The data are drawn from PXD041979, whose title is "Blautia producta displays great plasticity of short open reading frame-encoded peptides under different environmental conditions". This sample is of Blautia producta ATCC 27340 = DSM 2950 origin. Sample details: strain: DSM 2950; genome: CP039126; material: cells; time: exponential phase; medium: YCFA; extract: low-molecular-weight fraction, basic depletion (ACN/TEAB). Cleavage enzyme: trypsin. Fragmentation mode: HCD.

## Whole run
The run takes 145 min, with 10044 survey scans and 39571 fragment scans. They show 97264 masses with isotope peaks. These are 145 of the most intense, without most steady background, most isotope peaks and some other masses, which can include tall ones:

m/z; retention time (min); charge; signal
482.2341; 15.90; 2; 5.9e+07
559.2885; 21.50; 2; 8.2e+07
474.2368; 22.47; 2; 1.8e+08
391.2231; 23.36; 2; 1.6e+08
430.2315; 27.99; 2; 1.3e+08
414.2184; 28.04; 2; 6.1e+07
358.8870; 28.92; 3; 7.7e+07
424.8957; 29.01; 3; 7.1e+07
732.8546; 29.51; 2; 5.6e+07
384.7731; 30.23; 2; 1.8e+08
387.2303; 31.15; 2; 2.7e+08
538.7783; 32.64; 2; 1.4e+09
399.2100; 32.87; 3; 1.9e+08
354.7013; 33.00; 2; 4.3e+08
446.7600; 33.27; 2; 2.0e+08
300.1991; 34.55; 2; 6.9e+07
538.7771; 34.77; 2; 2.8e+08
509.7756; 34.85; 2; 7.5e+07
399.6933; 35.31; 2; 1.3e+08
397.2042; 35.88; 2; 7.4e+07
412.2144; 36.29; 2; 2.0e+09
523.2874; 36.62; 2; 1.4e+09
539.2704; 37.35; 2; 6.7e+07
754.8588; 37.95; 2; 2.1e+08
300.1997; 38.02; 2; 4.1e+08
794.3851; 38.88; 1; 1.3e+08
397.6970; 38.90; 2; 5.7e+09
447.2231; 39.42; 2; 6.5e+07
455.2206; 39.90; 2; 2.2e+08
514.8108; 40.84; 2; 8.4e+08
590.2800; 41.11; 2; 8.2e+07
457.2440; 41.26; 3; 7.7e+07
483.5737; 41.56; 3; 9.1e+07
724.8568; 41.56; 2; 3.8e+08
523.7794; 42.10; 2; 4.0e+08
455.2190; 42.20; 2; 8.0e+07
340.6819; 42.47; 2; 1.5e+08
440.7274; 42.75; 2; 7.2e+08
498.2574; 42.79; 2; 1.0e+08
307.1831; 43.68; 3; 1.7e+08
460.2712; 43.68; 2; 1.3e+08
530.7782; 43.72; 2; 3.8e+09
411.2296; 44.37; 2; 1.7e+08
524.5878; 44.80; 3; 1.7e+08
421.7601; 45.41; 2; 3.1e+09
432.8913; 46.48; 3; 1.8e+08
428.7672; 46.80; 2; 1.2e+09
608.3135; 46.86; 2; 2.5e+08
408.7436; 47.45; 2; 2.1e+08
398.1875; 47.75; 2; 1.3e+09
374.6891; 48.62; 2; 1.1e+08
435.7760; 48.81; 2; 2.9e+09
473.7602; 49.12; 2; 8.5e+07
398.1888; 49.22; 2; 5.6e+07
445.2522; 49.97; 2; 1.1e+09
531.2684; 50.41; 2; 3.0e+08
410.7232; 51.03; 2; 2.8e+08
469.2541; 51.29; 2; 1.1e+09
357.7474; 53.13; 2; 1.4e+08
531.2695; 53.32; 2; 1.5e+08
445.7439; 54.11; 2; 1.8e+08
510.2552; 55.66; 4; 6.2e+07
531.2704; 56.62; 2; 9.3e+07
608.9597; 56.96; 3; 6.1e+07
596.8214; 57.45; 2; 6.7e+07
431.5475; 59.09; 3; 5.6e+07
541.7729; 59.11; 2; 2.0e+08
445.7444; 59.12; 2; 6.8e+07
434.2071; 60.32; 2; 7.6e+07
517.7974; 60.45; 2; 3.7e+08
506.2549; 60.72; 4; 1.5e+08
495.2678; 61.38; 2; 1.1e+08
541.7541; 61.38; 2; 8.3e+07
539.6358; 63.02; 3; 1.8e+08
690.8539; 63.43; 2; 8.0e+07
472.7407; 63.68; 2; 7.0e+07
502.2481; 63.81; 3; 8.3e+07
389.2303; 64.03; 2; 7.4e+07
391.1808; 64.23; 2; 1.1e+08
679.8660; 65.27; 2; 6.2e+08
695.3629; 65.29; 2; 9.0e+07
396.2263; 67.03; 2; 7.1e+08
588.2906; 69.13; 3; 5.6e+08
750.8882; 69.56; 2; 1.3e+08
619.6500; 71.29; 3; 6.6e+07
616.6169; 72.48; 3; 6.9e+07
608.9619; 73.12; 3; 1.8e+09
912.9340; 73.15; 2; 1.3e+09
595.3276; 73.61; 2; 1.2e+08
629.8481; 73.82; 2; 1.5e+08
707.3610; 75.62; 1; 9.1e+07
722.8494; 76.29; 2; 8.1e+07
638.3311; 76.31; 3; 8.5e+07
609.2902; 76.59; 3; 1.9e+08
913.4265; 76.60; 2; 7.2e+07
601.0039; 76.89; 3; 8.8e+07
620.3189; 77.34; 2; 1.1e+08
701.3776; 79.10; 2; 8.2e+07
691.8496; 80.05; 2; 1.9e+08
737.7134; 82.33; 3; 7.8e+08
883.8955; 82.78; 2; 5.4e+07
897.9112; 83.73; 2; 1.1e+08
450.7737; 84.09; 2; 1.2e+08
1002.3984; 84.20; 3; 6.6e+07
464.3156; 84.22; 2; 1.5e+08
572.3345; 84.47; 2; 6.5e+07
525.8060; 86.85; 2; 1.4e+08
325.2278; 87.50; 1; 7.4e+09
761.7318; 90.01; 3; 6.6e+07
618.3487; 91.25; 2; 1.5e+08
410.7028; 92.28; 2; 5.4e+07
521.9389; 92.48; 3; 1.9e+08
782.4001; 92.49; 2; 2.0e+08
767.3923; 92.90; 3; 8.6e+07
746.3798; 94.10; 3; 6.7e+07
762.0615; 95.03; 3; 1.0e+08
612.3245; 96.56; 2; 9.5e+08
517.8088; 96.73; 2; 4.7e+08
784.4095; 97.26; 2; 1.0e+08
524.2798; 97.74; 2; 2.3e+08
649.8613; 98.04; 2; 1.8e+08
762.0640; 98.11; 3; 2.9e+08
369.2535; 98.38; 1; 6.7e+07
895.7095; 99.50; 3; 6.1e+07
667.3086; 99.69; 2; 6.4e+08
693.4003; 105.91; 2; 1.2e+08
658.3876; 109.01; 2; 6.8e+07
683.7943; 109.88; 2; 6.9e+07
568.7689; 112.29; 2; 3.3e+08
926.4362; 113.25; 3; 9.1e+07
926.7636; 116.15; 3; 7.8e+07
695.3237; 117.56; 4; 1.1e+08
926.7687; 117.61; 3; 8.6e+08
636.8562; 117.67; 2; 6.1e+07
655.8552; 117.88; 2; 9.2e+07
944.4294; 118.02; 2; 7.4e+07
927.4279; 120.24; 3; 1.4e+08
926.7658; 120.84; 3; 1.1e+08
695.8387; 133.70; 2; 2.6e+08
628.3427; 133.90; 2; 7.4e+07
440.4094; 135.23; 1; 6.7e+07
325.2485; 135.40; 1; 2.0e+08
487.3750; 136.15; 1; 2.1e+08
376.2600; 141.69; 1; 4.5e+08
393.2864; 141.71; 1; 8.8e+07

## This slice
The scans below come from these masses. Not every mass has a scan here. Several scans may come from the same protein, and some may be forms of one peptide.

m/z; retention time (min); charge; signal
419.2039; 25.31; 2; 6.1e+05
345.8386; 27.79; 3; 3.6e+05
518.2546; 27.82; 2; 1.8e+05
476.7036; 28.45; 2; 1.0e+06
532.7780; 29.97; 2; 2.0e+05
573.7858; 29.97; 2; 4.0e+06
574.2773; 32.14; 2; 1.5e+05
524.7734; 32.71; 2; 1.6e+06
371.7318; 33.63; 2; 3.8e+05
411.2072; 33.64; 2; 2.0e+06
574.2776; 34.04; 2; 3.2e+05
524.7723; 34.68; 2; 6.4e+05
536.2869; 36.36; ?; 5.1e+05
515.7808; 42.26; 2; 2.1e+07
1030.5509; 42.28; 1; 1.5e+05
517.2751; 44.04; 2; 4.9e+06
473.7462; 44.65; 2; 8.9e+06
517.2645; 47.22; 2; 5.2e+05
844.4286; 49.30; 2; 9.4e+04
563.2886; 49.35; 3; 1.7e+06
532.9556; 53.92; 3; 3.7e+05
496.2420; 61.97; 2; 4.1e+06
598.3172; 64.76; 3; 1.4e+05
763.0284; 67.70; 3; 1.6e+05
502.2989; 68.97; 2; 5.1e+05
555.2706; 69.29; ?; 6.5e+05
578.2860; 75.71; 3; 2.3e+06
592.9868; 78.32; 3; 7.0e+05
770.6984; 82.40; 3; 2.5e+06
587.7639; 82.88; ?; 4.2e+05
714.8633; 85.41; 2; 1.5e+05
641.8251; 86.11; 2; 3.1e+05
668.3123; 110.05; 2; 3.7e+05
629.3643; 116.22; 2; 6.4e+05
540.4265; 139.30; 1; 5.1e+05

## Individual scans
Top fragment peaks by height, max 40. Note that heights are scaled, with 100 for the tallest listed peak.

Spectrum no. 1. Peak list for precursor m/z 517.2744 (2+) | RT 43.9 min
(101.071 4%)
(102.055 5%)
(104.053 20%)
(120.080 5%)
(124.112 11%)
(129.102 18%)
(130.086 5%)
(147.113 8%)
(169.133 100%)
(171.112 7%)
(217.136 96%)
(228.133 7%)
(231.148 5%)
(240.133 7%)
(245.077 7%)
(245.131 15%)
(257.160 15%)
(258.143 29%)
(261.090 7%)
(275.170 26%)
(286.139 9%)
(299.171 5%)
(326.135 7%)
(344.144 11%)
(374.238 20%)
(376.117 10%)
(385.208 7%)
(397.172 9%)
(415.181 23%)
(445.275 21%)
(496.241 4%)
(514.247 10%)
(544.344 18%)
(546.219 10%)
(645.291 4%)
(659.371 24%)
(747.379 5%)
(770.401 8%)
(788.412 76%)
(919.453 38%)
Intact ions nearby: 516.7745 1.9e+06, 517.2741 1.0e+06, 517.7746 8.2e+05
Marked peaks: [(147.113, "y1"), (275.170, "y2"), (374.238, "y3"), (445.275, "y4"), (544.344, "y5"), (659.371, "y6"), (788.412, "y7"), (919.453, "y8"), (245.131, "b2"), (129.102, "y1-H2O"), (130.086, "y1-NH3"), (257.160, "y2-H2O"), (258.143, "y2-NH3"), (770.401, "y7-H2O"), (217.136, "a2"), (171.112, "int. VA"), (228.133, "int. VQ"), (245.077, "int. ED"), (261.090, "int. ME"), (286.139, "int. DVA"), (299.171, "int. AVQ"), (326.135, "int. EDV-H2O"), (344.144, "int. EDV"), (376.117, "int. MED"), (385.208, "int. DVAV"), (415.181, "int. EDVA"), (101.071, "imm Q"), (102.055, "imm E"), (104.053, "imm M")]
Leading candidate: IMEDVAVQK at M+1 (0.99)
Protein: ATPase (GXM18_13045, A0ABX6J8B6)

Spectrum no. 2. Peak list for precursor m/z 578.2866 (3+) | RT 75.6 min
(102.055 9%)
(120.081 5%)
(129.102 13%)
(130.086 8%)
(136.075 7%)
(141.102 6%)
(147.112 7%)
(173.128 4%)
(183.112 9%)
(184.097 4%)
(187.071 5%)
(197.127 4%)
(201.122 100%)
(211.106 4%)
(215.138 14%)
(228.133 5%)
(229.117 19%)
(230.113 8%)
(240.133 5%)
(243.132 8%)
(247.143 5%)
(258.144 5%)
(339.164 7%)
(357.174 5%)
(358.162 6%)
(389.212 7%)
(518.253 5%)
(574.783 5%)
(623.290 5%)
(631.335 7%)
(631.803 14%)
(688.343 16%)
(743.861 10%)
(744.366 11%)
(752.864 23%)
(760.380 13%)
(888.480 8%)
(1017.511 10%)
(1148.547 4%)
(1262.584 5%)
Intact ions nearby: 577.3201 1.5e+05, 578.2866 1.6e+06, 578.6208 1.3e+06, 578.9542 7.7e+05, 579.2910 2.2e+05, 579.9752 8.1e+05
Marked peaks: [(147.112, "y1"), (389.212, "y3"), (518.253, "y4"), (631.335, "y5"), (760.380, "y6"), (888.480, "y7"), (1017.511, "y8"), (1148.547, "y9"), (574.783, "y9++"), (1262.584, "y10"), (631.803, "y10++"), (688.343, "y11++"), (752.864, "y12++"), (229.117, "b2"), (358.162, "b3"), (129.102, "y1-H2O"), (130.086, "y1-NH3"), (258.144, "y2-NH3"), (623.290, "y10-NH3++"), (743.861, "y12-H2O++"), (211.106, "b2-H2O"), (201.122, "a2"), (215.138, "int. LE-CO"), (228.133, "int. IN"), (243.132, "int. LE"), (339.164, "int. EIN-H2O"), (357.174, "int. EIN"), (102.055, "imm E"), (744.366, "y12-H2O++ 13C")]
Leading candidate: DLEINMEKELENQK (0.99)
Protein: ATPase (GXM18_13045, A0ABX6J8B6)

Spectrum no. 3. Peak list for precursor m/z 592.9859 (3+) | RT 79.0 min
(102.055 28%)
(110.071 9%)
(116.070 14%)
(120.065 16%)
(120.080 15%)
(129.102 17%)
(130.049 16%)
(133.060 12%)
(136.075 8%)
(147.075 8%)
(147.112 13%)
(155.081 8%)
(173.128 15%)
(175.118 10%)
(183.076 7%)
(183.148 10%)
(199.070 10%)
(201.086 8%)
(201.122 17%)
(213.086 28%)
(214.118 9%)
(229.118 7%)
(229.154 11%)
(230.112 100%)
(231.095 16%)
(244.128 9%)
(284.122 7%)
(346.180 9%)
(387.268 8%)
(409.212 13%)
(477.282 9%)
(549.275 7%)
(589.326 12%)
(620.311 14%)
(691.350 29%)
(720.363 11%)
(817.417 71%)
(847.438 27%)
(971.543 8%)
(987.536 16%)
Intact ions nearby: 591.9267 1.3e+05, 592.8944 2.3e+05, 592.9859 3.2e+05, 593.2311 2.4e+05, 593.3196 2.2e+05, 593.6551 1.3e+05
Marked peaks: [(175.118, "y1"), (387.268, "y3"), (589.326, "y5"), (720.363, "y6"), (817.417, "y7"), (409.212, "y7++"), (549.275, "b6"), (620.311, "b7"), (691.350, "b8"), (346.180, "b8++"), (847.438, "b10"), (110.071, "imm H")]
Leading candidate: HVSPAGAAVGLPMSDVLR (0.99)
Protein: Phosphoribosylaminoimidazolecarboxamide formyltransferase (GXM18_22855, A0ABX6JDG5)

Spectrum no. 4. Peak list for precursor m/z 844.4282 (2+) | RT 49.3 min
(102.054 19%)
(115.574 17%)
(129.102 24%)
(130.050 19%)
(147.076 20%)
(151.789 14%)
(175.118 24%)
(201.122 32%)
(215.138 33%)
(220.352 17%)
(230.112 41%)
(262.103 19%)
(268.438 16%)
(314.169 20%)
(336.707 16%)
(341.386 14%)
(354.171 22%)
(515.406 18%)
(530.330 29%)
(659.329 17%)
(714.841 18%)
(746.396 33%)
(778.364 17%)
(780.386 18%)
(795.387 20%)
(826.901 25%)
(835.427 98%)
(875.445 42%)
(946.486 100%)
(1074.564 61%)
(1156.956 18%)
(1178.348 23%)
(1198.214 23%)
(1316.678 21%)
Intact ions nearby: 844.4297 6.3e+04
Marked peaks: [(175.118, "y1"), (530.330, "y4"), (746.396, "y6"), (875.445, "y7"), (946.486, "y8"), (1074.564, "y9"), (1316.678, "y11"), (714.841, "y12-NH3++"), (354.171, "b3-H2O"), (795.387, "b7-H2O"), (102.054, "a1"), (215.138, "a2"), (835.427, "parent-H2O++")]
Leading candidate: ELENQKAETDEILR (0.99)
Protein: ATPase (GXM18_13045, A0ABX6J8B6)

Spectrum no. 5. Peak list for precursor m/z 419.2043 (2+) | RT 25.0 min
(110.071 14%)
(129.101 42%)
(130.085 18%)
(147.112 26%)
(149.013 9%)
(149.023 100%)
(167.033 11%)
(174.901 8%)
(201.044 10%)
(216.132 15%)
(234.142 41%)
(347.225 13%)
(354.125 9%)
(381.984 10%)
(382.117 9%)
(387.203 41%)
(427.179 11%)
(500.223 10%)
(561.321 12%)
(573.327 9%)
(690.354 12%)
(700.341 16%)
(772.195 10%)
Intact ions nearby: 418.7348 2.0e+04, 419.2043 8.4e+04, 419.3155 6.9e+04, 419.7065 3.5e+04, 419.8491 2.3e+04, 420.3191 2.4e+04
Marked peaks: [(147.112, "y1"), (234.142, "y2"), (347.225, "y3"), (561.321, "y5"), (690.354, "y6"), (129.101, "y1-H2O"), (130.085, "y1-NH3"), (216.132, "y2-H2O"), (427.179, "b4-CH4SO"), (387.203, "parent-CH4SO++")]
Leading candidate: M[+15.9949]EDVISK (0.99)
Protein: ATPase (GXM18_13045, A0ABX6J8B6)

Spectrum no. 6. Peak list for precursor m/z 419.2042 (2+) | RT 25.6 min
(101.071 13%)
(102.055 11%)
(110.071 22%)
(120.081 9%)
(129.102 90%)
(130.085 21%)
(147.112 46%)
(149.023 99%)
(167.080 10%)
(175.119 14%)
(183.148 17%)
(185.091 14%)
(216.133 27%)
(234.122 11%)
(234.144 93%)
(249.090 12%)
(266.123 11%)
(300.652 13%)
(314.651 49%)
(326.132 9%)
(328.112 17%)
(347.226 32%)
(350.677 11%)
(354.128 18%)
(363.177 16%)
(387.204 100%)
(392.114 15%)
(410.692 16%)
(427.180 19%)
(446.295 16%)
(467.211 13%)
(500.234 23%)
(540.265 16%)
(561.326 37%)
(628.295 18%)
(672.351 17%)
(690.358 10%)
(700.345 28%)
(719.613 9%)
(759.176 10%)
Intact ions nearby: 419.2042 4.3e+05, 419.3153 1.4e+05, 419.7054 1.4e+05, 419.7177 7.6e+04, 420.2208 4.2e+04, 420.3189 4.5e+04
Same precursor as scan 5. The peaks in common include scan 5's y1, y2, y3, y5 and y6.
Marked peaks: [(147.112, "y1"), (234.144, "y2"), (347.226, "y3"), (446.295, "y4"), (561.326, "y5"), (690.358, "y6"), (392.114, "b3"), (129.102, "y1-H2O"), (130.085, "y1-NH3"), (216.133, "y2-H2O"), (672.351, "y6-H2O"), (328.112, "b3-CH4SO"), (427.180, "b4-CH4SO"), (540.265, "b5-CH4SO"), (249.090, "a2"), (387.204, "parent-CH4SO++"), (410.692, "parent-NH3++"), (102.055, "imm E")]
Leading candidate: M[+15.9949]EDVISK (0.99)
Protein: ATPase (GXM18_13045, A0ABX6J8B6)

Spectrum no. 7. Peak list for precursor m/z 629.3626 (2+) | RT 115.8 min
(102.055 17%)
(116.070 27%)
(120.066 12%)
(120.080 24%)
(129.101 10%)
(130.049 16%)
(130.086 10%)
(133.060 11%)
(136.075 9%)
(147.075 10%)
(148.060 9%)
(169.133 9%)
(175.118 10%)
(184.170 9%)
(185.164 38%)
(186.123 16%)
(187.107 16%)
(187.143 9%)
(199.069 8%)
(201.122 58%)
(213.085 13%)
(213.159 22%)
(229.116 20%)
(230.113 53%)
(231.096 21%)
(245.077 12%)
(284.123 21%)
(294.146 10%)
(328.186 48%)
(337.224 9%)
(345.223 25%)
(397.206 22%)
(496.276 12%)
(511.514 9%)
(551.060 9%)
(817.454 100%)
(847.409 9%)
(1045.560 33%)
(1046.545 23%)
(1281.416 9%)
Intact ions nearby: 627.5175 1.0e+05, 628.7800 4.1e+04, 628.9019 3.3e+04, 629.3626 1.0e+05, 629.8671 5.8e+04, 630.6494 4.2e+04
Marked peaks: [(175.118, "y1"), (345.223, "y3"), (817.454, "y7"), (1045.560, "y9"), (213.159, "b2"), (328.186, "b3"), (185.164, "a2"), (120.080, "imm F")]
Leading candidate: VLDLPFIDGIR (0.70)
Protein: Phosphoribosylaminoimidazolecarboxamide formyltransferase (GXM18_22855, A0ABX6JDG5), if the peptide is right

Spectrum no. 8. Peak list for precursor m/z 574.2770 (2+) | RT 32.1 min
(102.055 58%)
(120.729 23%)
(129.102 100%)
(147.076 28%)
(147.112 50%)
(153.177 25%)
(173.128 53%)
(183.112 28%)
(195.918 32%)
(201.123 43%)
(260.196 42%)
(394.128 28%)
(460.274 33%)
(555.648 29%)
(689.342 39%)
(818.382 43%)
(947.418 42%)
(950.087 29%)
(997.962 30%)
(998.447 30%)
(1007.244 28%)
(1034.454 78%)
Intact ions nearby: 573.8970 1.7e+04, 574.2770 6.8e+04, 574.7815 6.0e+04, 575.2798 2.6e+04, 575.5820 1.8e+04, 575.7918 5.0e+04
Marked peaks: [(147.112, "y1"), (260.196, "y2"), (460.274, "y4"), (689.342, "y6"), (818.382, "y7"), (947.418, "y8"), (1034.454, "y9"), (201.123, "b2"), (129.102, "y1-H2O"), (183.112, "b2-H2O"), (173.128, "a2"), (102.055, "imm E")]
Leading candidate: LSEENDAQ[+0.9840]IK (0.95)
Protein: ATPase (GXM18_13045, A0ABX6J8B6)

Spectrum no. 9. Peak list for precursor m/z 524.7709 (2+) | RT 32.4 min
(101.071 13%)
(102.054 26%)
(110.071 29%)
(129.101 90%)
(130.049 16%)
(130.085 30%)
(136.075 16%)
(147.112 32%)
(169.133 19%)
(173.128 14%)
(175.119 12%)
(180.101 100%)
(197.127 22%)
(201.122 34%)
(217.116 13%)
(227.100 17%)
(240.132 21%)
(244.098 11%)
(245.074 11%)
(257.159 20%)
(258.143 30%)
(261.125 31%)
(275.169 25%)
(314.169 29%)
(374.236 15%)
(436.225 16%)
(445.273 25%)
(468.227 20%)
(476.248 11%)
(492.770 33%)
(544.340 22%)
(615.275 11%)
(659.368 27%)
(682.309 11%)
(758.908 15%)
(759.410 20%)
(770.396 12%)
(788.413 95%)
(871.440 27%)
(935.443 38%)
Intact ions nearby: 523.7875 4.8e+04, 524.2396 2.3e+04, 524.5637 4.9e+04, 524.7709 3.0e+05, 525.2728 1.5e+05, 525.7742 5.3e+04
Marked peaks: [(147.112, "y1"), (275.169, "y2"), (374.236, "y3"), (445.273, "y4"), (544.340, "y5"), (659.368, "y6"), (788.413, "y7"), (935.443, "y8"), (468.227, "y8++"), (261.125, "b2"), (129.101, "y1-H2O"), (130.085, "y1-NH3"), (257.159, "y2-H2O"), (258.143, "y2-NH3"), (770.396, "y7-H2O"), (871.440, "y8-CH4SO"), (436.225, "y8-CH4SO++"), (197.127, "b2-CH4SO"), (492.770, "parent-CH4SO++"), (101.071, "imm Q"), (102.054, "imm E")]
Leading candidate: IM[+15.9949]EDVAVQK (0.99)
Protein: ATPase (GXM18_13045, A0ABX6J8B6)

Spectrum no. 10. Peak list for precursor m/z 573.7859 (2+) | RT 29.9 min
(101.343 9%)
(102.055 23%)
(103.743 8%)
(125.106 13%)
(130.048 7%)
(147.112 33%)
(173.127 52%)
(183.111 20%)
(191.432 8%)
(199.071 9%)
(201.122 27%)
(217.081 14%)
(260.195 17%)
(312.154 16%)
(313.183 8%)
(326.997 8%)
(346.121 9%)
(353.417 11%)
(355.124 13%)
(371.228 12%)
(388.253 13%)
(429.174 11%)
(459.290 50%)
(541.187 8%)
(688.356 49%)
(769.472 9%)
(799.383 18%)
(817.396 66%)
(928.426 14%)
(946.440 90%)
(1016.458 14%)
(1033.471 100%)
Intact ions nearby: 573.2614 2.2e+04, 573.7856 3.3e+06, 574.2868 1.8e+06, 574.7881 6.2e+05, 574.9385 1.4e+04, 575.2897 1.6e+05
Relative to scan 8, this peptide measures about 0.98 Da lighter. The peaks in common include that scan's b2, y1 and y2. Shifted by that mass: that scan's y4 to 459.290, y6 to 688.356, y7 to 817.396, y8 to 946.440, y9 to 1033.471.
Marked peaks: [(147.112, "y1"), (260.195, "y2"), (388.253, "y3"), (459.290, "y4"), (688.356, "y6"), (817.396, "y7"), (946.440, "y8"), (1033.471, "y9"), (201.122, "b2"), (371.228, "y3-NH3"), (799.383, "y7-H2O"), (928.426, "y8-H2O"), (183.111, "b2-H2O"), (312.154, "b3-H2O"), (173.127, "a2"), (199.071, "int. SE-H2O"), (217.081, "int. SE"), (313.183, "int. AQI"), (346.121, "int. SEE"), (102.055, "imm E")]
Leading candidate: LSEENDAQIK (0.99)
Protein: ATPase (GXM18_13045, A0ABX6J8B6)

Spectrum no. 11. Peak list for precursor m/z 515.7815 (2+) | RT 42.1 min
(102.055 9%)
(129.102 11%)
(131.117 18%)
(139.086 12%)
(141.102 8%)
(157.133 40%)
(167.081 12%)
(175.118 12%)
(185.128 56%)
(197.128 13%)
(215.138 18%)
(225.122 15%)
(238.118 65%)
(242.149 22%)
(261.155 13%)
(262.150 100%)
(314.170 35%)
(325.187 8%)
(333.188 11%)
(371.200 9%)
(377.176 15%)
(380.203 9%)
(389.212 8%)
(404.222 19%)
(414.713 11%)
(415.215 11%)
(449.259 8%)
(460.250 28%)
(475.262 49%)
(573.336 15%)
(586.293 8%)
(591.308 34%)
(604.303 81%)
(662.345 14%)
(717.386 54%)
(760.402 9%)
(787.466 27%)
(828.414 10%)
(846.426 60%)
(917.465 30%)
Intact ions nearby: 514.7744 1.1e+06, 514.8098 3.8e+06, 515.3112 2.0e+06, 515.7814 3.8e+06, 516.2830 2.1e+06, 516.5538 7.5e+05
Marked peaks: [(175.118, "y1"), (262.150, "y2"), (333.188, "y3"), (404.222, "y4"), (475.262, "y5"), (604.303, "y6"), (717.386, "y7"), (846.426, "y8"), (917.465, "y9"), (185.128, "b2"), (314.170, "b3"), (586.293, "y6-H2O"), (828.414, "y8-H2O"), (414.713, "y8-H2O++"), (157.133, "a2"), (102.055, "imm E"), (415.215, "y8-H2O++ 13C")]
Leading candidate: LAEIEAAASR (0.99)
Protein: ATPase (GXM18_13045, A0ABX6J8B6)
Probably co-isolated: IQTLIAQNK (2+, m/z 514.81): b2 242.149, y2 261.155, y3 389.212, y4 460.250, y5 573.336, y7 787.466

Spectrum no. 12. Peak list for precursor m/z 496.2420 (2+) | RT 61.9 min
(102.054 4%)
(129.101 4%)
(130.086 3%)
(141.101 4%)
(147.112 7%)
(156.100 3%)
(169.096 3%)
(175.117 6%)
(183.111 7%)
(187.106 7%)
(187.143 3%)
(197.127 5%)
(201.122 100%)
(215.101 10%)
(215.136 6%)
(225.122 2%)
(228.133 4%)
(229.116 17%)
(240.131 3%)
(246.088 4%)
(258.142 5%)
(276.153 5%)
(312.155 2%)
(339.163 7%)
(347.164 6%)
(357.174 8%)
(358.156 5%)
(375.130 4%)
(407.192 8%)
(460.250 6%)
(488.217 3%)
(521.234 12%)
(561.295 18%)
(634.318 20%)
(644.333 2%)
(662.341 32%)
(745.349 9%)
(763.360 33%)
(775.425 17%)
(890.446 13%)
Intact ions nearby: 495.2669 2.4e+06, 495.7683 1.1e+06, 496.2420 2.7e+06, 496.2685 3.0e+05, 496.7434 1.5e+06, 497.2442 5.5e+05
Relative to scan 2, the neutral mass is about 741.37 Da lighter. The peaks in common include scan 2's b2, b3 and y1.
Marked peaks: [(147.112, "y1"), (276.153, "y2"), (407.192, "y3"), (521.234, "y4"), (634.318, "y5"), (763.360, "y6"), (229.116, "b2"), (358.156, "b3"), (129.101, "y1-H2O"), (130.086, "y1-NH3"), (258.142, "y2-H2O"), (745.349, "y6-H2O"), (201.122, "a2"), (228.133, "int. IN"), (246.088, "int. NM"), (339.163, "int. EIN-H2O"), (357.174, "int. EIN"), (375.130, "int. NME"), (102.054, "imm E")]
Leading candidate: DLEINMEK (0.99)
Protein: ATPase (GXM18_13045, A0ABX6J8B6)
Probably co-isolated: VDITTLGDR (2+, m/z 495.27): y1 175.117, b2 215.101, y3 347.164, y4 460.250, y5 561.295, y6 662.341, y7 775.425, y8 890.446

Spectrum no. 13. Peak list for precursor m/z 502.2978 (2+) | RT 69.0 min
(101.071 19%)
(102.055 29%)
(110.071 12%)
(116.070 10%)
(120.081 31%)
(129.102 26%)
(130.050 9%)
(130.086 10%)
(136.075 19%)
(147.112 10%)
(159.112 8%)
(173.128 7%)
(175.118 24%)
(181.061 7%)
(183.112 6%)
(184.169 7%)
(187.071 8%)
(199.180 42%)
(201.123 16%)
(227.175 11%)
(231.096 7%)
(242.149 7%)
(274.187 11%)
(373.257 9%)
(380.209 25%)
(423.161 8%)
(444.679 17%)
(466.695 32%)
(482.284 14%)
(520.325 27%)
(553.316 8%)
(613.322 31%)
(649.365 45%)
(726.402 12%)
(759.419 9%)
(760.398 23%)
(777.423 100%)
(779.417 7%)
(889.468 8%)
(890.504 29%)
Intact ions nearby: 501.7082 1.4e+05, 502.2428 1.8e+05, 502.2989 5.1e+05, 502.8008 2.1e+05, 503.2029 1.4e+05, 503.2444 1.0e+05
Marked peaks: [(175.118, "y1"), (274.187, "y2"), (373.257, "y3"), (520.325, "y4"), (649.365, "y5"), (777.423, "y6"), (890.504, "y7"), (227.175, "b2"), (759.419, "y6-H2O"), (760.398, "y6-NH3"), (380.209, "y6-H2O++"), (199.180, "a2"), (242.149, "int. LQ"), (101.071, "imm Q"), (102.055, "imm E"), (120.081, "imm F")]
Leading candidate: ILQEFVVR (0.90)
Protein: ClC family H(+)/Cl(-) exchange transporter (GXM18_08340, A0ABX6J5W3)
Probably co-isolated: VSQDADYIMGHLR (3+, m/z 502.24): y4 482.284, y5 613.322, y6 726.402, y7 889.468

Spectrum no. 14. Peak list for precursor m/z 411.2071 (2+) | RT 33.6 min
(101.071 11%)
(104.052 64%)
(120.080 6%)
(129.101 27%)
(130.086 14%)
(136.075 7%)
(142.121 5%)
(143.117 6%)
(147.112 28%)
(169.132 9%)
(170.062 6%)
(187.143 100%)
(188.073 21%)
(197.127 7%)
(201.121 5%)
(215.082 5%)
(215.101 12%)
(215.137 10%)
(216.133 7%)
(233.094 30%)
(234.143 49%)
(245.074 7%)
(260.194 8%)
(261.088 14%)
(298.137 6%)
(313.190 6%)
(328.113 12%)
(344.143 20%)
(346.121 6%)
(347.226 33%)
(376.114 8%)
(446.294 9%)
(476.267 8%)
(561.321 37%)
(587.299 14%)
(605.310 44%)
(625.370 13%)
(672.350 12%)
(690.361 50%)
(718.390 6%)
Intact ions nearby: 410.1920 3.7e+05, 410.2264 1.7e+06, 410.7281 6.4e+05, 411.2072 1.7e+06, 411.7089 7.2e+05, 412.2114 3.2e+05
Compared with scan 6, this peptide measures about 15.99 Da lighter. Shared peaks include that scan's y1, y2, y3, y4, y5 and y6. Moved by the same mass: scan 6's b3 to 376.114.
Marked peaks: [(147.112, "y1"), (234.143, "y2"), (347.226, "y3"), (446.294, "y4"), (561.321, "y5"), (690.361, "y6"), (261.088, "b2"), (376.114, "b3"), (129.101, "y1-H2O"), (130.086, "y1-NH3"), (216.133, "y2-H2O"), (215.137, "y4-NH3++"), (672.350, "y6-H2O"), (233.094, "a2"), (201.121, "int. IS"), (215.101, "int. DV"), (245.074, "int. ED"), (344.143, "int. EDV"), (104.052, "imm M")]
Leading candidate: MEDVISK (0.99)
Protein: ATPase (GXM18_13045, A0ABX6J8B6)

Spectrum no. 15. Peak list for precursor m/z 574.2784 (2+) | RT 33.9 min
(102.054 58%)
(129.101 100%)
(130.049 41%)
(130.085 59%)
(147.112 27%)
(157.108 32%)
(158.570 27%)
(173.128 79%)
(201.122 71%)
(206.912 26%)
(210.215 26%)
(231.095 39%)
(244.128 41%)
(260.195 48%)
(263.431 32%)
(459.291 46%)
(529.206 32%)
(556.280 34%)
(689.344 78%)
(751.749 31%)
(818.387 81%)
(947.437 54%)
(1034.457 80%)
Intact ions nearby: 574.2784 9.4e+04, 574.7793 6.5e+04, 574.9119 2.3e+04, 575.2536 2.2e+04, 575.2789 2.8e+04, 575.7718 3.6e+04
The same precursor as scan 8, but 2 min later. A modification may sit on another residue here, which would move the fragments between the two sites. Shared peaks include that scan's b2, y1, y2, y6, y7, y8 and y9.
Marked peaks: [(147.112, "y1"), (260.195, "y2"), (459.291, "y4"), (689.344, "y6"), (818.387, "y7"), (947.437, "y8"), (1034.457, "y9"), (201.122, "b2"), (129.101, "y1-H2O"), (130.085, "y1-NH3"), (173.128, "a2"), (102.054, "imm E")]
Leading candidate: LSEEN[+0.9840]DAQIK (0.90); or LSEENDAQ[+0.9840]IK (0.05)
The site of the modification is ambiguous.
Protein: ATPase (GXM18_13045, A0ABX6J8B6)

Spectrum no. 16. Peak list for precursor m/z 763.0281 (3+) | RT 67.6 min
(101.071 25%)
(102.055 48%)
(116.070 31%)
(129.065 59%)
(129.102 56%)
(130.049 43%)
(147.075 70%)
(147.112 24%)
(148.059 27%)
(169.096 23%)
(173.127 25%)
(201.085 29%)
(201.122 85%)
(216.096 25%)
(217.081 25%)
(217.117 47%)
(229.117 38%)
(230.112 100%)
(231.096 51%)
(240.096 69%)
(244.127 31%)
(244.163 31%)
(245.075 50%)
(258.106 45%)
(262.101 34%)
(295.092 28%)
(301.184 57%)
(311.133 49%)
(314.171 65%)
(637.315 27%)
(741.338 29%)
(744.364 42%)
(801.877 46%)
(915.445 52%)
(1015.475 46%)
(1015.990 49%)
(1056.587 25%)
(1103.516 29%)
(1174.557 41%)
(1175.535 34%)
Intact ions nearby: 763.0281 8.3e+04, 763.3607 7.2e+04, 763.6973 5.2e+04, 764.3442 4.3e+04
Marked peaks: [(147.112, "y1"), (1103.516, "y9"), (1174.557, "y10"), (637.315, "y11++"), (744.364, "y13++"), (801.877, "y14++"), (915.445, "y16++"), (1015.475, "y18++"), (258.106, "b2"), (129.102, "y1-H2O"), (240.096, "b2-H2O"), (311.133, "b3-H2O"), (102.055, "a1"), (230.112, "a2"), (314.171, "int. DVV"), (101.071, "imm Q")]
Leading candidate: EQAENLDDVVAGEEDREQLK (0.90)
Protein: Sigma-70 family RNA polymerase sigma factor (GXM18_15165, A0ABX6JD21)

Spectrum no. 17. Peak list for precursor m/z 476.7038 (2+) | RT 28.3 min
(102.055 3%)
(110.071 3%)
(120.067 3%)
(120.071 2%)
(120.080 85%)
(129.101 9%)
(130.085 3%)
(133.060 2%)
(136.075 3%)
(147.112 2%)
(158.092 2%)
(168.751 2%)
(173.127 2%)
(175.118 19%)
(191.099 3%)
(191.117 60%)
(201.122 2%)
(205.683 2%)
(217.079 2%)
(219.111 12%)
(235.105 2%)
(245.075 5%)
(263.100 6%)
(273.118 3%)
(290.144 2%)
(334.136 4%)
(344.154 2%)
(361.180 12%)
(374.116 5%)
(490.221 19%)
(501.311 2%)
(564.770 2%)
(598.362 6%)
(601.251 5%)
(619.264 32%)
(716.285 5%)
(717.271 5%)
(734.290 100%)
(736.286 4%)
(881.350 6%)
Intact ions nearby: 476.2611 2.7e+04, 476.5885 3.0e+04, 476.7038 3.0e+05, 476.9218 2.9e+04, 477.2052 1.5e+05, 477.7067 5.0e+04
Marked peaks: [(175.118, "y1"), (290.144, "y2"), (361.180, "y3"), (490.221, "y4"), (619.264, "y5"), (734.290, "y6"), (881.350, "y7"), (219.111, "b2"), (334.136, "b3"), (158.092, "y1-NH3"), (273.118, "y2-NH3"), (344.154, "y3-NH3"), (601.251, "y5-H2O"), (716.285, "y6-H2O"), (191.117, "a2"), (217.079, "int. DE-CO"), (235.105, "int. FD-CO"), (245.075, "int. DE"), (263.100, "int. FD"), (374.116, "int. DEE"), (102.055, "imm E"), (120.080, "imm F")]
Leading candidate: AFDEEADR (0.99)
Protein: ATPase (GXM18_13045, A0ABX6J8B6)

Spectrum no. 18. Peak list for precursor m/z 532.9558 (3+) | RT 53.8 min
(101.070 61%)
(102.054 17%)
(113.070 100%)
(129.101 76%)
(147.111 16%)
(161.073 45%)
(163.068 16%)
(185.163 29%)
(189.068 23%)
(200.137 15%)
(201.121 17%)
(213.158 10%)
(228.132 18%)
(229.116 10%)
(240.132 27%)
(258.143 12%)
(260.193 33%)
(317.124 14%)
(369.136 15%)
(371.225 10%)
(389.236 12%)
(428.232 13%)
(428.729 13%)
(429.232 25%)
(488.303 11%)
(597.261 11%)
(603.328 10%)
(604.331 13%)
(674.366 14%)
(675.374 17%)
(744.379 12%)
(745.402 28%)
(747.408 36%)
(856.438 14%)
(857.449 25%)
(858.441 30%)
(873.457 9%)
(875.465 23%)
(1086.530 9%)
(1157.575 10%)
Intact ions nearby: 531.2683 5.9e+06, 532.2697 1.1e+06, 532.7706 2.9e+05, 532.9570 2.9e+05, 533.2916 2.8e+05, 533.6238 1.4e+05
Marked peaks: [(147.111, "y1"), (744.379, "y6"), (429.232, "y7++"), (1086.530, "y9"), (1157.575, "y10"), (213.158, "b2"), (129.101, "y1-H2O"), (258.143, "y2-H2O"), (185.163, "a2"), (102.054, "imm E")]
Leading candidate: VLNLANDIEKNPEK (0.90)
Protein: Aspartate carbamoyltransferase (pyrB, A0ABX6J1Z5)

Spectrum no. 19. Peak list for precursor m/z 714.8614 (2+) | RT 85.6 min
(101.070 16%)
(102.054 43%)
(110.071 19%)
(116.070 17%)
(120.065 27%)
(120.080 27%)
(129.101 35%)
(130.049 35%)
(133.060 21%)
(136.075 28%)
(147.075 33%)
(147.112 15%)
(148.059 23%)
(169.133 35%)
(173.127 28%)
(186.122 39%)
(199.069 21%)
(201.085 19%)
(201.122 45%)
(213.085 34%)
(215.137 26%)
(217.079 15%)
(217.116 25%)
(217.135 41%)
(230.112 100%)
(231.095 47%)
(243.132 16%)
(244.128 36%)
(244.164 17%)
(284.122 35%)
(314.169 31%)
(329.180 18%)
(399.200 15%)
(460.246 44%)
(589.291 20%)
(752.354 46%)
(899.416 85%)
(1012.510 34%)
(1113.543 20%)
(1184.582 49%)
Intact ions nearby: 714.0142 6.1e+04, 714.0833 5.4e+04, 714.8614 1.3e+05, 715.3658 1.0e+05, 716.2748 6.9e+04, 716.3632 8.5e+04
Marked peaks: [(460.246, "y4"), (589.291, "y5"), (752.354, "y6"), (899.416, "y7"), (1012.510, "y8"), (1113.543, "y9"), (1184.582, "y10"), (399.200, "b4-H2O"), (217.135, "a2"), (102.054, "imm E"), (120.080, "imm F"), (136.075, "imm Y")]
Leading candidate: IMATLFYEPSTR (0.99)
Protein: Aspartate carbamoyltransferase (pyrB, A0ABX6J1Z5)

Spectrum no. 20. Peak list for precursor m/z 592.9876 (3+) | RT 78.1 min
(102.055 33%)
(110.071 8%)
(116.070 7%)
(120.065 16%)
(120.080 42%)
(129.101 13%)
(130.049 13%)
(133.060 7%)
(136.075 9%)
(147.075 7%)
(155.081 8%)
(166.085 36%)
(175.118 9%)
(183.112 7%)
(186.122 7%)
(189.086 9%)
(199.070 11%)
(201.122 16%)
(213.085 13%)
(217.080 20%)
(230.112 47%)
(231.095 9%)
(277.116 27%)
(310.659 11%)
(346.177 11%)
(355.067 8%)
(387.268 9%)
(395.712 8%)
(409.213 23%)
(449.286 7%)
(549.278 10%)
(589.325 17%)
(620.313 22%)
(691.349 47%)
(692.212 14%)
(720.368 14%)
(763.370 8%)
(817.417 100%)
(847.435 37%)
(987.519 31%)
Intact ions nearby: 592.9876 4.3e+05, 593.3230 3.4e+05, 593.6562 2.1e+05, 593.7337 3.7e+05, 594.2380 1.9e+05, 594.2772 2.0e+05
Same precursor as scan 3. The peaks in common include that scan's b8++, b10, y1, y3, y5, y6, y7 and y7++.
Marked peaks: [(175.118, "y1"), (387.268, "y3"), (589.325, "y5"), (720.368, "y6"), (817.417, "y7"), (409.213, "y7++"), (987.519, "y9"), (549.278, "b6"), (620.313, "b7"), (310.659, "b7++"), (691.349, "b8"), (346.177, "b8++"), (395.712, "b9++"), (847.435, "b10"), (110.071, "imm H")]
Leading candidate: HVSPAGAAVGLPMSDVLR (0.99)
Protein: Phosphoribosylaminoimidazolecarboxamide formyltransferase (GXM18_22855, A0ABX6JDG5)

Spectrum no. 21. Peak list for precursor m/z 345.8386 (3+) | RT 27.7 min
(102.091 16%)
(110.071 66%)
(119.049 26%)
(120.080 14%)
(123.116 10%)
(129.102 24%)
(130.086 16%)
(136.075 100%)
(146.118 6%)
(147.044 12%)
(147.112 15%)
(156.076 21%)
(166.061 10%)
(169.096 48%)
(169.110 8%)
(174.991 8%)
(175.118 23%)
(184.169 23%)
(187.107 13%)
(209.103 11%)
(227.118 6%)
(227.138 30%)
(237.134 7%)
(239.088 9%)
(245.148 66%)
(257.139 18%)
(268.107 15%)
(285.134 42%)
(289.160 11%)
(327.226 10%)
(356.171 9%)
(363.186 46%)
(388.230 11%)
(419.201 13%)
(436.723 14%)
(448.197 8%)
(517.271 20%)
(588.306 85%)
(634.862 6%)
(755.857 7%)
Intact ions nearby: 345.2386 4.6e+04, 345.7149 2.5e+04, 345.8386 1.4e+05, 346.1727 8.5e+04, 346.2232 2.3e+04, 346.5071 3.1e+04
Marked peaks: [(175.118, "y1"), (289.160, "y2"), (388.230, "y3"), (517.271, "y4"), (588.306, "y5"), (363.186, "y6++"), (436.723, "y7++"), (448.197, "b3"), (209.103, "int. HA"), (257.139, "int. FH-CO"), (285.134, "int. FH"), (356.171, "int. FHA"), (110.071, "imm H"), (120.080, "imm F"), (136.075, "imm Y")]
Leading candidate: YFHAEVNR (0.99)
Protein: Valine--tRNA ligase (valS, A0ABX6JFS1)

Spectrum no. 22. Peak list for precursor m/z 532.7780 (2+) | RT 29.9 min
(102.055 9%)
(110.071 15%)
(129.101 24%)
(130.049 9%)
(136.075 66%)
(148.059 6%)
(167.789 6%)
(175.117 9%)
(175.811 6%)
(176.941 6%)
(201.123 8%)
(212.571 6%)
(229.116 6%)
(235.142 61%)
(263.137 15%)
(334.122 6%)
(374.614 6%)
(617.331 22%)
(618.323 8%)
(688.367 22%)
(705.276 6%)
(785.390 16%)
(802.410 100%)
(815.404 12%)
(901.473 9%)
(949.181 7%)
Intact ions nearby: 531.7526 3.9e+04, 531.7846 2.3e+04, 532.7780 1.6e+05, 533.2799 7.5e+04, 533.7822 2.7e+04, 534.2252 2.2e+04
Marked peaks: [(175.117, "y1"), (617.331, "y5"), (688.367, "y6"), (802.410, "y7"), (901.473, "y8"), (263.137, "b2"), (785.390, "y7-NH3"), (235.142, "a2"), (136.075, "imm Y")]
Leading candidate: YVNASNIQR (0.99)
Protein: Ribonucleoside triphosphate reductase (GXM18_22520, A0ABX6JGT6)

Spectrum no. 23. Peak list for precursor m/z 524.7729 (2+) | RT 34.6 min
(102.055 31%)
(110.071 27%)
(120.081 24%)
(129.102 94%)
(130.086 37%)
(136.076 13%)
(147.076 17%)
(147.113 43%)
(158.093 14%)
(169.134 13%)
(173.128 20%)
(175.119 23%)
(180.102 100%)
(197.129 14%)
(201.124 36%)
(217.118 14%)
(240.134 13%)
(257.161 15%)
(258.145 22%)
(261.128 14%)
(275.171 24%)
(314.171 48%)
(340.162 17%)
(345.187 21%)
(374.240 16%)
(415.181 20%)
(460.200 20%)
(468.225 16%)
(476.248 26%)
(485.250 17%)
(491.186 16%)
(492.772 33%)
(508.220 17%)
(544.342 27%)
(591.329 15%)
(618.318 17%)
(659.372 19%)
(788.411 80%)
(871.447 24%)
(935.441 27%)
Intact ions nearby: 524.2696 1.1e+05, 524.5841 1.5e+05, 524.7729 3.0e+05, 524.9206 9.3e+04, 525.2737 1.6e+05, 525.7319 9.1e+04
Same precursor as scan 9, but 2 min later. Shared peaks include scan 9's y1, y2, y3, y5, y6, y7, y8 and y8++.
Marked peaks: [(147.113, "y1"), (275.171, "y2"), (374.240, "y3"), (544.342, "y5"), (659.372, "y6"), (788.411, "y7"), (935.441, "y8"), (468.225, "y8++"), (261.128, "b2"), (129.102, "y1-H2O"), (130.086, "y1-NH3"), (257.161, "y2-H2O"), (258.145, "y2-NH3"), (871.447, "y8-CH4SO"), (197.129, "b2-CH4SO"), (492.772, "parent-CH4SO++"), (415.181, "int. EDVA"), (102.055, "imm E")]
Leading candidate: IM[+15.9949]EDVAVQK (0.99)
Protein: ATPase (GXM18_13045, A0ABX6J8B6)

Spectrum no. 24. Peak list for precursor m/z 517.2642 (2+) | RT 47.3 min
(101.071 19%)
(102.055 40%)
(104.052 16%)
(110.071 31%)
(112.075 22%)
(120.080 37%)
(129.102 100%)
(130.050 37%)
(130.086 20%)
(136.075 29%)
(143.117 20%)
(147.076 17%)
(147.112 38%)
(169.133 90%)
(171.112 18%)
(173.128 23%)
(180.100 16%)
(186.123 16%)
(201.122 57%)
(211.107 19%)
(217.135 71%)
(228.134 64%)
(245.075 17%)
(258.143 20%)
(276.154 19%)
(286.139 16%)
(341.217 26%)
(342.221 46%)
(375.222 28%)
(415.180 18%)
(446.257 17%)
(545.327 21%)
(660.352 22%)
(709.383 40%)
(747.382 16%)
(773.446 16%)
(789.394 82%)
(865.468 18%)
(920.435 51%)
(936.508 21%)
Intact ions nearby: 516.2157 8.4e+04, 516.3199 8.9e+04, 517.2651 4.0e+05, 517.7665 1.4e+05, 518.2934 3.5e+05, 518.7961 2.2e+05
Marked peaks: [(147.112, "y1"), (276.154, "y2"), (375.222, "y3"), (446.257, "y4"), (545.327, "y5"), (660.352, "y6"), (789.394, "y7"), (920.435, "y8"), (129.102, "y1-H2O"), (130.086, "y1-NH3"), (258.143, "y2-H2O"), (217.135, "a2"), (286.139, "int. DVA"), (415.180, "int. EDVA"), (102.055, "imm E"), (104.052, "imm M")]
Leading candidate: IMEDVAVQ[+0.9840]K (0.99)
Protein: ATPase (GXM18_13045, A0ABX6J8B6)

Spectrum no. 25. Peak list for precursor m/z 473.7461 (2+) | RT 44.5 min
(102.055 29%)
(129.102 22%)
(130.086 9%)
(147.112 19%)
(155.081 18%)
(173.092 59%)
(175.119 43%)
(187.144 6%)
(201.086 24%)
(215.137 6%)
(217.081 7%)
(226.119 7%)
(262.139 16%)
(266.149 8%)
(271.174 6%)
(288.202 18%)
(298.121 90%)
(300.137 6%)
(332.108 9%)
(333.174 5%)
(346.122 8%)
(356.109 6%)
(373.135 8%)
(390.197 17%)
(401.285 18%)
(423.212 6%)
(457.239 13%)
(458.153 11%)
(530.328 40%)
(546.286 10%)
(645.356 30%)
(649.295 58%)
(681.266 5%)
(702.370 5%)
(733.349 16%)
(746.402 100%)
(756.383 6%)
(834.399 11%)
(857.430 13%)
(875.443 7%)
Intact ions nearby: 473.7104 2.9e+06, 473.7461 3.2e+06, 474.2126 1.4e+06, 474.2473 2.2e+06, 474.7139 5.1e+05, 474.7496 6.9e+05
Against scan 4, this peptide measures about 741.36 Da lighter. Recurring here: that scan's y1, y4, y6 and y7.
Marked peaks: [(175.119, "y1"), (288.202, "y2"), (401.285, "y3"), (530.328, "y4"), (645.356, "y5"), (746.402, "y6"), (875.443, "y7"), (201.086, "b2"), (271.174, "y2-NH3"), (857.430, "y7-H2O"), (173.092, "a2"), (217.081, "int. TD"), (346.122, "int. ETD"), (102.055, "imm E")]
Leading candidate: AETDEILR (0.99)
Protein: ATPase (GXM18_13045, A0ABX6J8B6)

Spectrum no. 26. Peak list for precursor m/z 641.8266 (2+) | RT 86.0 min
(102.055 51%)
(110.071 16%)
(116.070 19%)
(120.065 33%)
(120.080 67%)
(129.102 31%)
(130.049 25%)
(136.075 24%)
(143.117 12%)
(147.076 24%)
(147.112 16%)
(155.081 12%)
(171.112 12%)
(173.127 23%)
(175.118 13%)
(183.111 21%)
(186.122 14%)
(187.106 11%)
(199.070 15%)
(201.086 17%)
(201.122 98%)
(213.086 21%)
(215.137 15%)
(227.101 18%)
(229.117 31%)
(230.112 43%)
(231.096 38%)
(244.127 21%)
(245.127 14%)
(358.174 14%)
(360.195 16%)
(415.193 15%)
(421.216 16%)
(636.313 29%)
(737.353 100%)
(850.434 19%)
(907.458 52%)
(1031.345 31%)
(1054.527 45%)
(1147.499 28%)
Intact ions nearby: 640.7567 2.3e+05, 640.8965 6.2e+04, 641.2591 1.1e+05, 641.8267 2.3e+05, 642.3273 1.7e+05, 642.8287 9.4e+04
Marked peaks: [(175.118, "y1"), (360.195, "y3"), (636.313, "y5"), (737.353, "y6"), (850.434, "y7"), (907.458, "y8"), (1054.527, "y9"), (229.117, "b2"), (358.174, "b3-H2O"), (415.193, "b4-H2O"), (102.055, "a1"), (201.122, "a2"), (143.117, "int. GI-CO"), (171.112, "int. GI"), (215.137, "int. IT"), (120.080, "imm F")]
Leading candidate: EVFGITFEQGR (0.99)
Protein: Phosphoribosylaminoimidazolecarboxamide formyltransferase (GXM18_22855, A0ABX6JDG5)

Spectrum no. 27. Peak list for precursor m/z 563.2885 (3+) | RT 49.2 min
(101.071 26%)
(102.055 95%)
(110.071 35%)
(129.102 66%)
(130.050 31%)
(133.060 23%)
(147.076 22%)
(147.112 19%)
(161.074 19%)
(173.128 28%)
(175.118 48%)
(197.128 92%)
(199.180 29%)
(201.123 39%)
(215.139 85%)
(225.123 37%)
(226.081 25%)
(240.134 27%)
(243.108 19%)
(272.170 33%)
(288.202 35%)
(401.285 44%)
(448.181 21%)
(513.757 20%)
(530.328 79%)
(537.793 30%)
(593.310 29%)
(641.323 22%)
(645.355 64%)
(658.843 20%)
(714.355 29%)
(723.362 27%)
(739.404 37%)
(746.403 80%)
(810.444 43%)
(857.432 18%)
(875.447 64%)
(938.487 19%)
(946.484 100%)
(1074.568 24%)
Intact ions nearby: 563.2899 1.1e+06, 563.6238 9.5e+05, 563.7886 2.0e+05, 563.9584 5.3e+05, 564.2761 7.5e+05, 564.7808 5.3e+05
The same neutral mass as scan 4, in a different charge state and at about the same time. Shared peaks include that scan's y1, y4, y6, y7, y8 and y9.
Marked peaks: [(175.118, "y1"), (288.202, "y2"), (401.285, "y3"), (530.328, "y4"), (645.355, "y5"), (746.403, "y6"), (875.447, "y7"), (946.484, "y8"), (1074.568, "y9"), (537.793, "y9++"), (658.843, "y11++"), (723.362, "y12++"), (857.432, "y7-H2O"), (593.310, "y10-NH3++"), (714.355, "y12-H2O++"), (225.123, "b2-H2O"), (102.055, "a1"), (215.139, "a2"), (243.108, "int. NQ"), (101.071, "imm Q")]
Leading candidate: ELENQKAETDEILR (0.99)
Protein: ATPase (GXM18_13045, A0ABX6J8B6)

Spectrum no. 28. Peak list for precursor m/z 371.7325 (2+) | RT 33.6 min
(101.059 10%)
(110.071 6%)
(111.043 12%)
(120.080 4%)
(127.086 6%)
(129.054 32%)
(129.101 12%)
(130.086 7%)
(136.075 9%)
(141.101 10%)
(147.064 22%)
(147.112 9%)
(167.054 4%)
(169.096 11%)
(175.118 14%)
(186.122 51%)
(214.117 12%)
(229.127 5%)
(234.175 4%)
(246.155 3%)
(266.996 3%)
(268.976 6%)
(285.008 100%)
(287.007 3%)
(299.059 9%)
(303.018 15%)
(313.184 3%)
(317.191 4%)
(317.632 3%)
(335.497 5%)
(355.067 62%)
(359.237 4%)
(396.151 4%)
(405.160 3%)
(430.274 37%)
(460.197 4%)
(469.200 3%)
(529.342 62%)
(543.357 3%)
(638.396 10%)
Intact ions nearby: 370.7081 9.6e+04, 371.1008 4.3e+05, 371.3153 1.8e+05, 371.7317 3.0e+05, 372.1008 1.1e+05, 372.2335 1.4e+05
Marked peaks: [(175.118, "y1"), (246.155, "y2"), (359.237, "y3"), (430.274, "y4"), (529.342, "y5"), (214.117, "b2"), (313.184, "b3"), (229.127, "y2-NH3"), (186.122, "a2")]
Leading candidate: NVVAIAR (0.99)
Protein: D-3-phosphoglycerate dehydrogenase (GXM18_28405, A0ABX6JGE3)

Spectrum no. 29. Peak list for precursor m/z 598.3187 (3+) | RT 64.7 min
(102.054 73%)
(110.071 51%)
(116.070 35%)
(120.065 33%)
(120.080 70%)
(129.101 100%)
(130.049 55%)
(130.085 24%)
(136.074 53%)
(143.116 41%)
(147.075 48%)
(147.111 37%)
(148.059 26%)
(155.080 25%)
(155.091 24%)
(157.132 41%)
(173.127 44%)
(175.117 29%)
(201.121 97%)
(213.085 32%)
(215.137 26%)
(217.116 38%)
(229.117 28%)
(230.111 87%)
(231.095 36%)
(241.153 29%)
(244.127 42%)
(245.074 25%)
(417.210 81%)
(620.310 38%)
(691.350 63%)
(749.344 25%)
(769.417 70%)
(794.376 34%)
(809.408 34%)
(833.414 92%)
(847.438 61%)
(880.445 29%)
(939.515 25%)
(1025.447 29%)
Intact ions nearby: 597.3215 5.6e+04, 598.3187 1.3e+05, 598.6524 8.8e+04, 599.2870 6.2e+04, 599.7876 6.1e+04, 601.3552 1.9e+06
Compared with scan 20, this peptide measures about 15.99 Da heavier. Recurring here: scan 20's b7, b8, b10 and y1. Shifted by that mass, divided by the ion's charge: that scan's y7 to 833.414, y7++ to 417.210.
Marked peaks: [(175.117, "y1"), (833.414, "y7"), (417.210, "y7++"), (620.310, "b7"), (691.350, "b8"), (847.438, "b10"), (769.417, "y7-CH4SO"), (939.515, "y9-CH4SO"), (110.071, "imm H")]
Leading candidate: HVSPAGAAVGLPM[+15.9949]SDVLR (0.90)
Protein: Phosphoribosylaminoimidazolecarboxamide formyltransferase (GXM18_22855, A0ABX6JDG5)

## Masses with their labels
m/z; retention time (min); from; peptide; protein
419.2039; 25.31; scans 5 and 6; M[+15.9949]EDVISK; ATPase (A0ABX6J8B6)
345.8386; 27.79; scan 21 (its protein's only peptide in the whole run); YFHAEVNR; valS (rests on one peptide)
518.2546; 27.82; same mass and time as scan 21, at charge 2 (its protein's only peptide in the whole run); YFHAEVNR; valS (rests on one peptide)
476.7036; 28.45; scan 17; AFDEEADR; ATPase (A0ABX6J8B6)
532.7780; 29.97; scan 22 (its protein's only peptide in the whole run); YVNASNIQR; Ribonucleoside triphosphate reductase (A0ABX6JGT6) (rests on one peptide)
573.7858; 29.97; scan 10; LSEENDAQIK; ATPase (A0ABX6J8B6)
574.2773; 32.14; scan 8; LSEENDAQ[+0.9840]IK; ATPase (A0ABX6J8B6)
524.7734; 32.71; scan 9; IM[+15.9949]EDVAVQK; ATPase (A0ABX6J8B6)
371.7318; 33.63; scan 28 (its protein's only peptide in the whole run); NVVAIAR; D-3-phosphoglycerate dehydrogenase (A0ABX6JGE3) (rests on one peptide)
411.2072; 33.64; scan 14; MEDVISK; ATPase (A0ABX6J8B6)
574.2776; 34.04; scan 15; LSEEN[+0.9840]DAQIK (site uncertain); ATPase (A0ABX6J8B6)
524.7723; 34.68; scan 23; IM[+15.9949]EDVAVQK; ATPase (A0ABX6J8B6)
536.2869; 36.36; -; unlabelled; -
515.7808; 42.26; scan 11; LAEIEAAASR; ATPase (A0ABX6J8B6)
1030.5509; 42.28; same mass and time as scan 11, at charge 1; LAEIEAAASR; ATPase (A0ABX6J8B6)
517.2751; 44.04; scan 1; IMEDVAVQK at M+1; ATPase (A0ABX6J8B6)
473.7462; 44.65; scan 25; AETDEILR; ATPase (A0ABX6J8B6)
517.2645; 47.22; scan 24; IMEDVAVQ[+0.9840]K; ATPase (A0ABX6J8B6)
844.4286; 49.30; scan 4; ELENQKAETDEILR; ATPase (A0ABX6J8B6)
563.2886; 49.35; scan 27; ELENQKAETDEILR; ATPase (A0ABX6J8B6)
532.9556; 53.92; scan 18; VLNLANDIEKNPEK; pyrB
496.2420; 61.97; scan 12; DLEINMEK; ATPase (A0ABX6J8B6)
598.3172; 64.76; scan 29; HVSPAGAAVGLPM[+15.9949]SDVLR; Phosphoribosylaminoimidazolecarboxamide formyltransferase (A0ABX6JDG5)
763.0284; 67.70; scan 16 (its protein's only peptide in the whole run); EQAENLDDVVAGEEDREQLK; Sigma-70 family RNA polymerase sigma factor (A0ABX6JD21) (rests on one peptide)
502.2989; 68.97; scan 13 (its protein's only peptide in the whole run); ILQEFVVR; ClC family H(+)/Cl(-) exchange transporter (A0ABX6J5W3) (rests on one peptide)
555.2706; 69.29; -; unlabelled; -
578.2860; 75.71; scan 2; DLEINMEKELENQK; ATPase (A0ABX6J8B6)
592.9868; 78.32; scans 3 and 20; HVSPAGAAVGLPMSDVLR; Phosphoribosylaminoimidazolecarboxamide formyltransferase (A0ABX6JDG5)
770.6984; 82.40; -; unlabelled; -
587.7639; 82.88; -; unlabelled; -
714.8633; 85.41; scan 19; IMATLFYEPSTR; pyrB
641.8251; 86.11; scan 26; EVFGITFEQGR; Phosphoribosylaminoimidazolecarboxamide formyltransferase (A0ABX6JDG5)
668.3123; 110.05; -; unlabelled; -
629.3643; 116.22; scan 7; VLDLPFIDGIR (uncertain); Phosphoribosylaminoimidazolecarboxamide formyltransferase (A0ABX6JDG5), if the peptide is right
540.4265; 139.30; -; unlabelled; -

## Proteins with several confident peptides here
- Scans 1, 2, 4, 5, 6, 8, 9, 10, 11, 12, 14, 15, 17, 23, 24, 25 and 27: 9 peptides of ATPase (GXM18_13045, A0ABX6J8B6). These scans cover residues 1-26, 29-46 and 58-79 of its 103 residues.
- Scans 3, 20, 26 and 29: 2 peptides of Phosphoribosylaminoimidazolecarboxamide formyltransferase (GXM18_22855, A0ABX6JDG5). These scans cover residues 68-85 and 180-190 of its 392 residues. Scan 7 may belong here too.
- Scans 18 and 19: 2 peptides of Aspartate carbamoyltransferase (pyrB, A0ABX6J1Z5). These scans cover residues 18-31 and 40-51 of its 307 residues.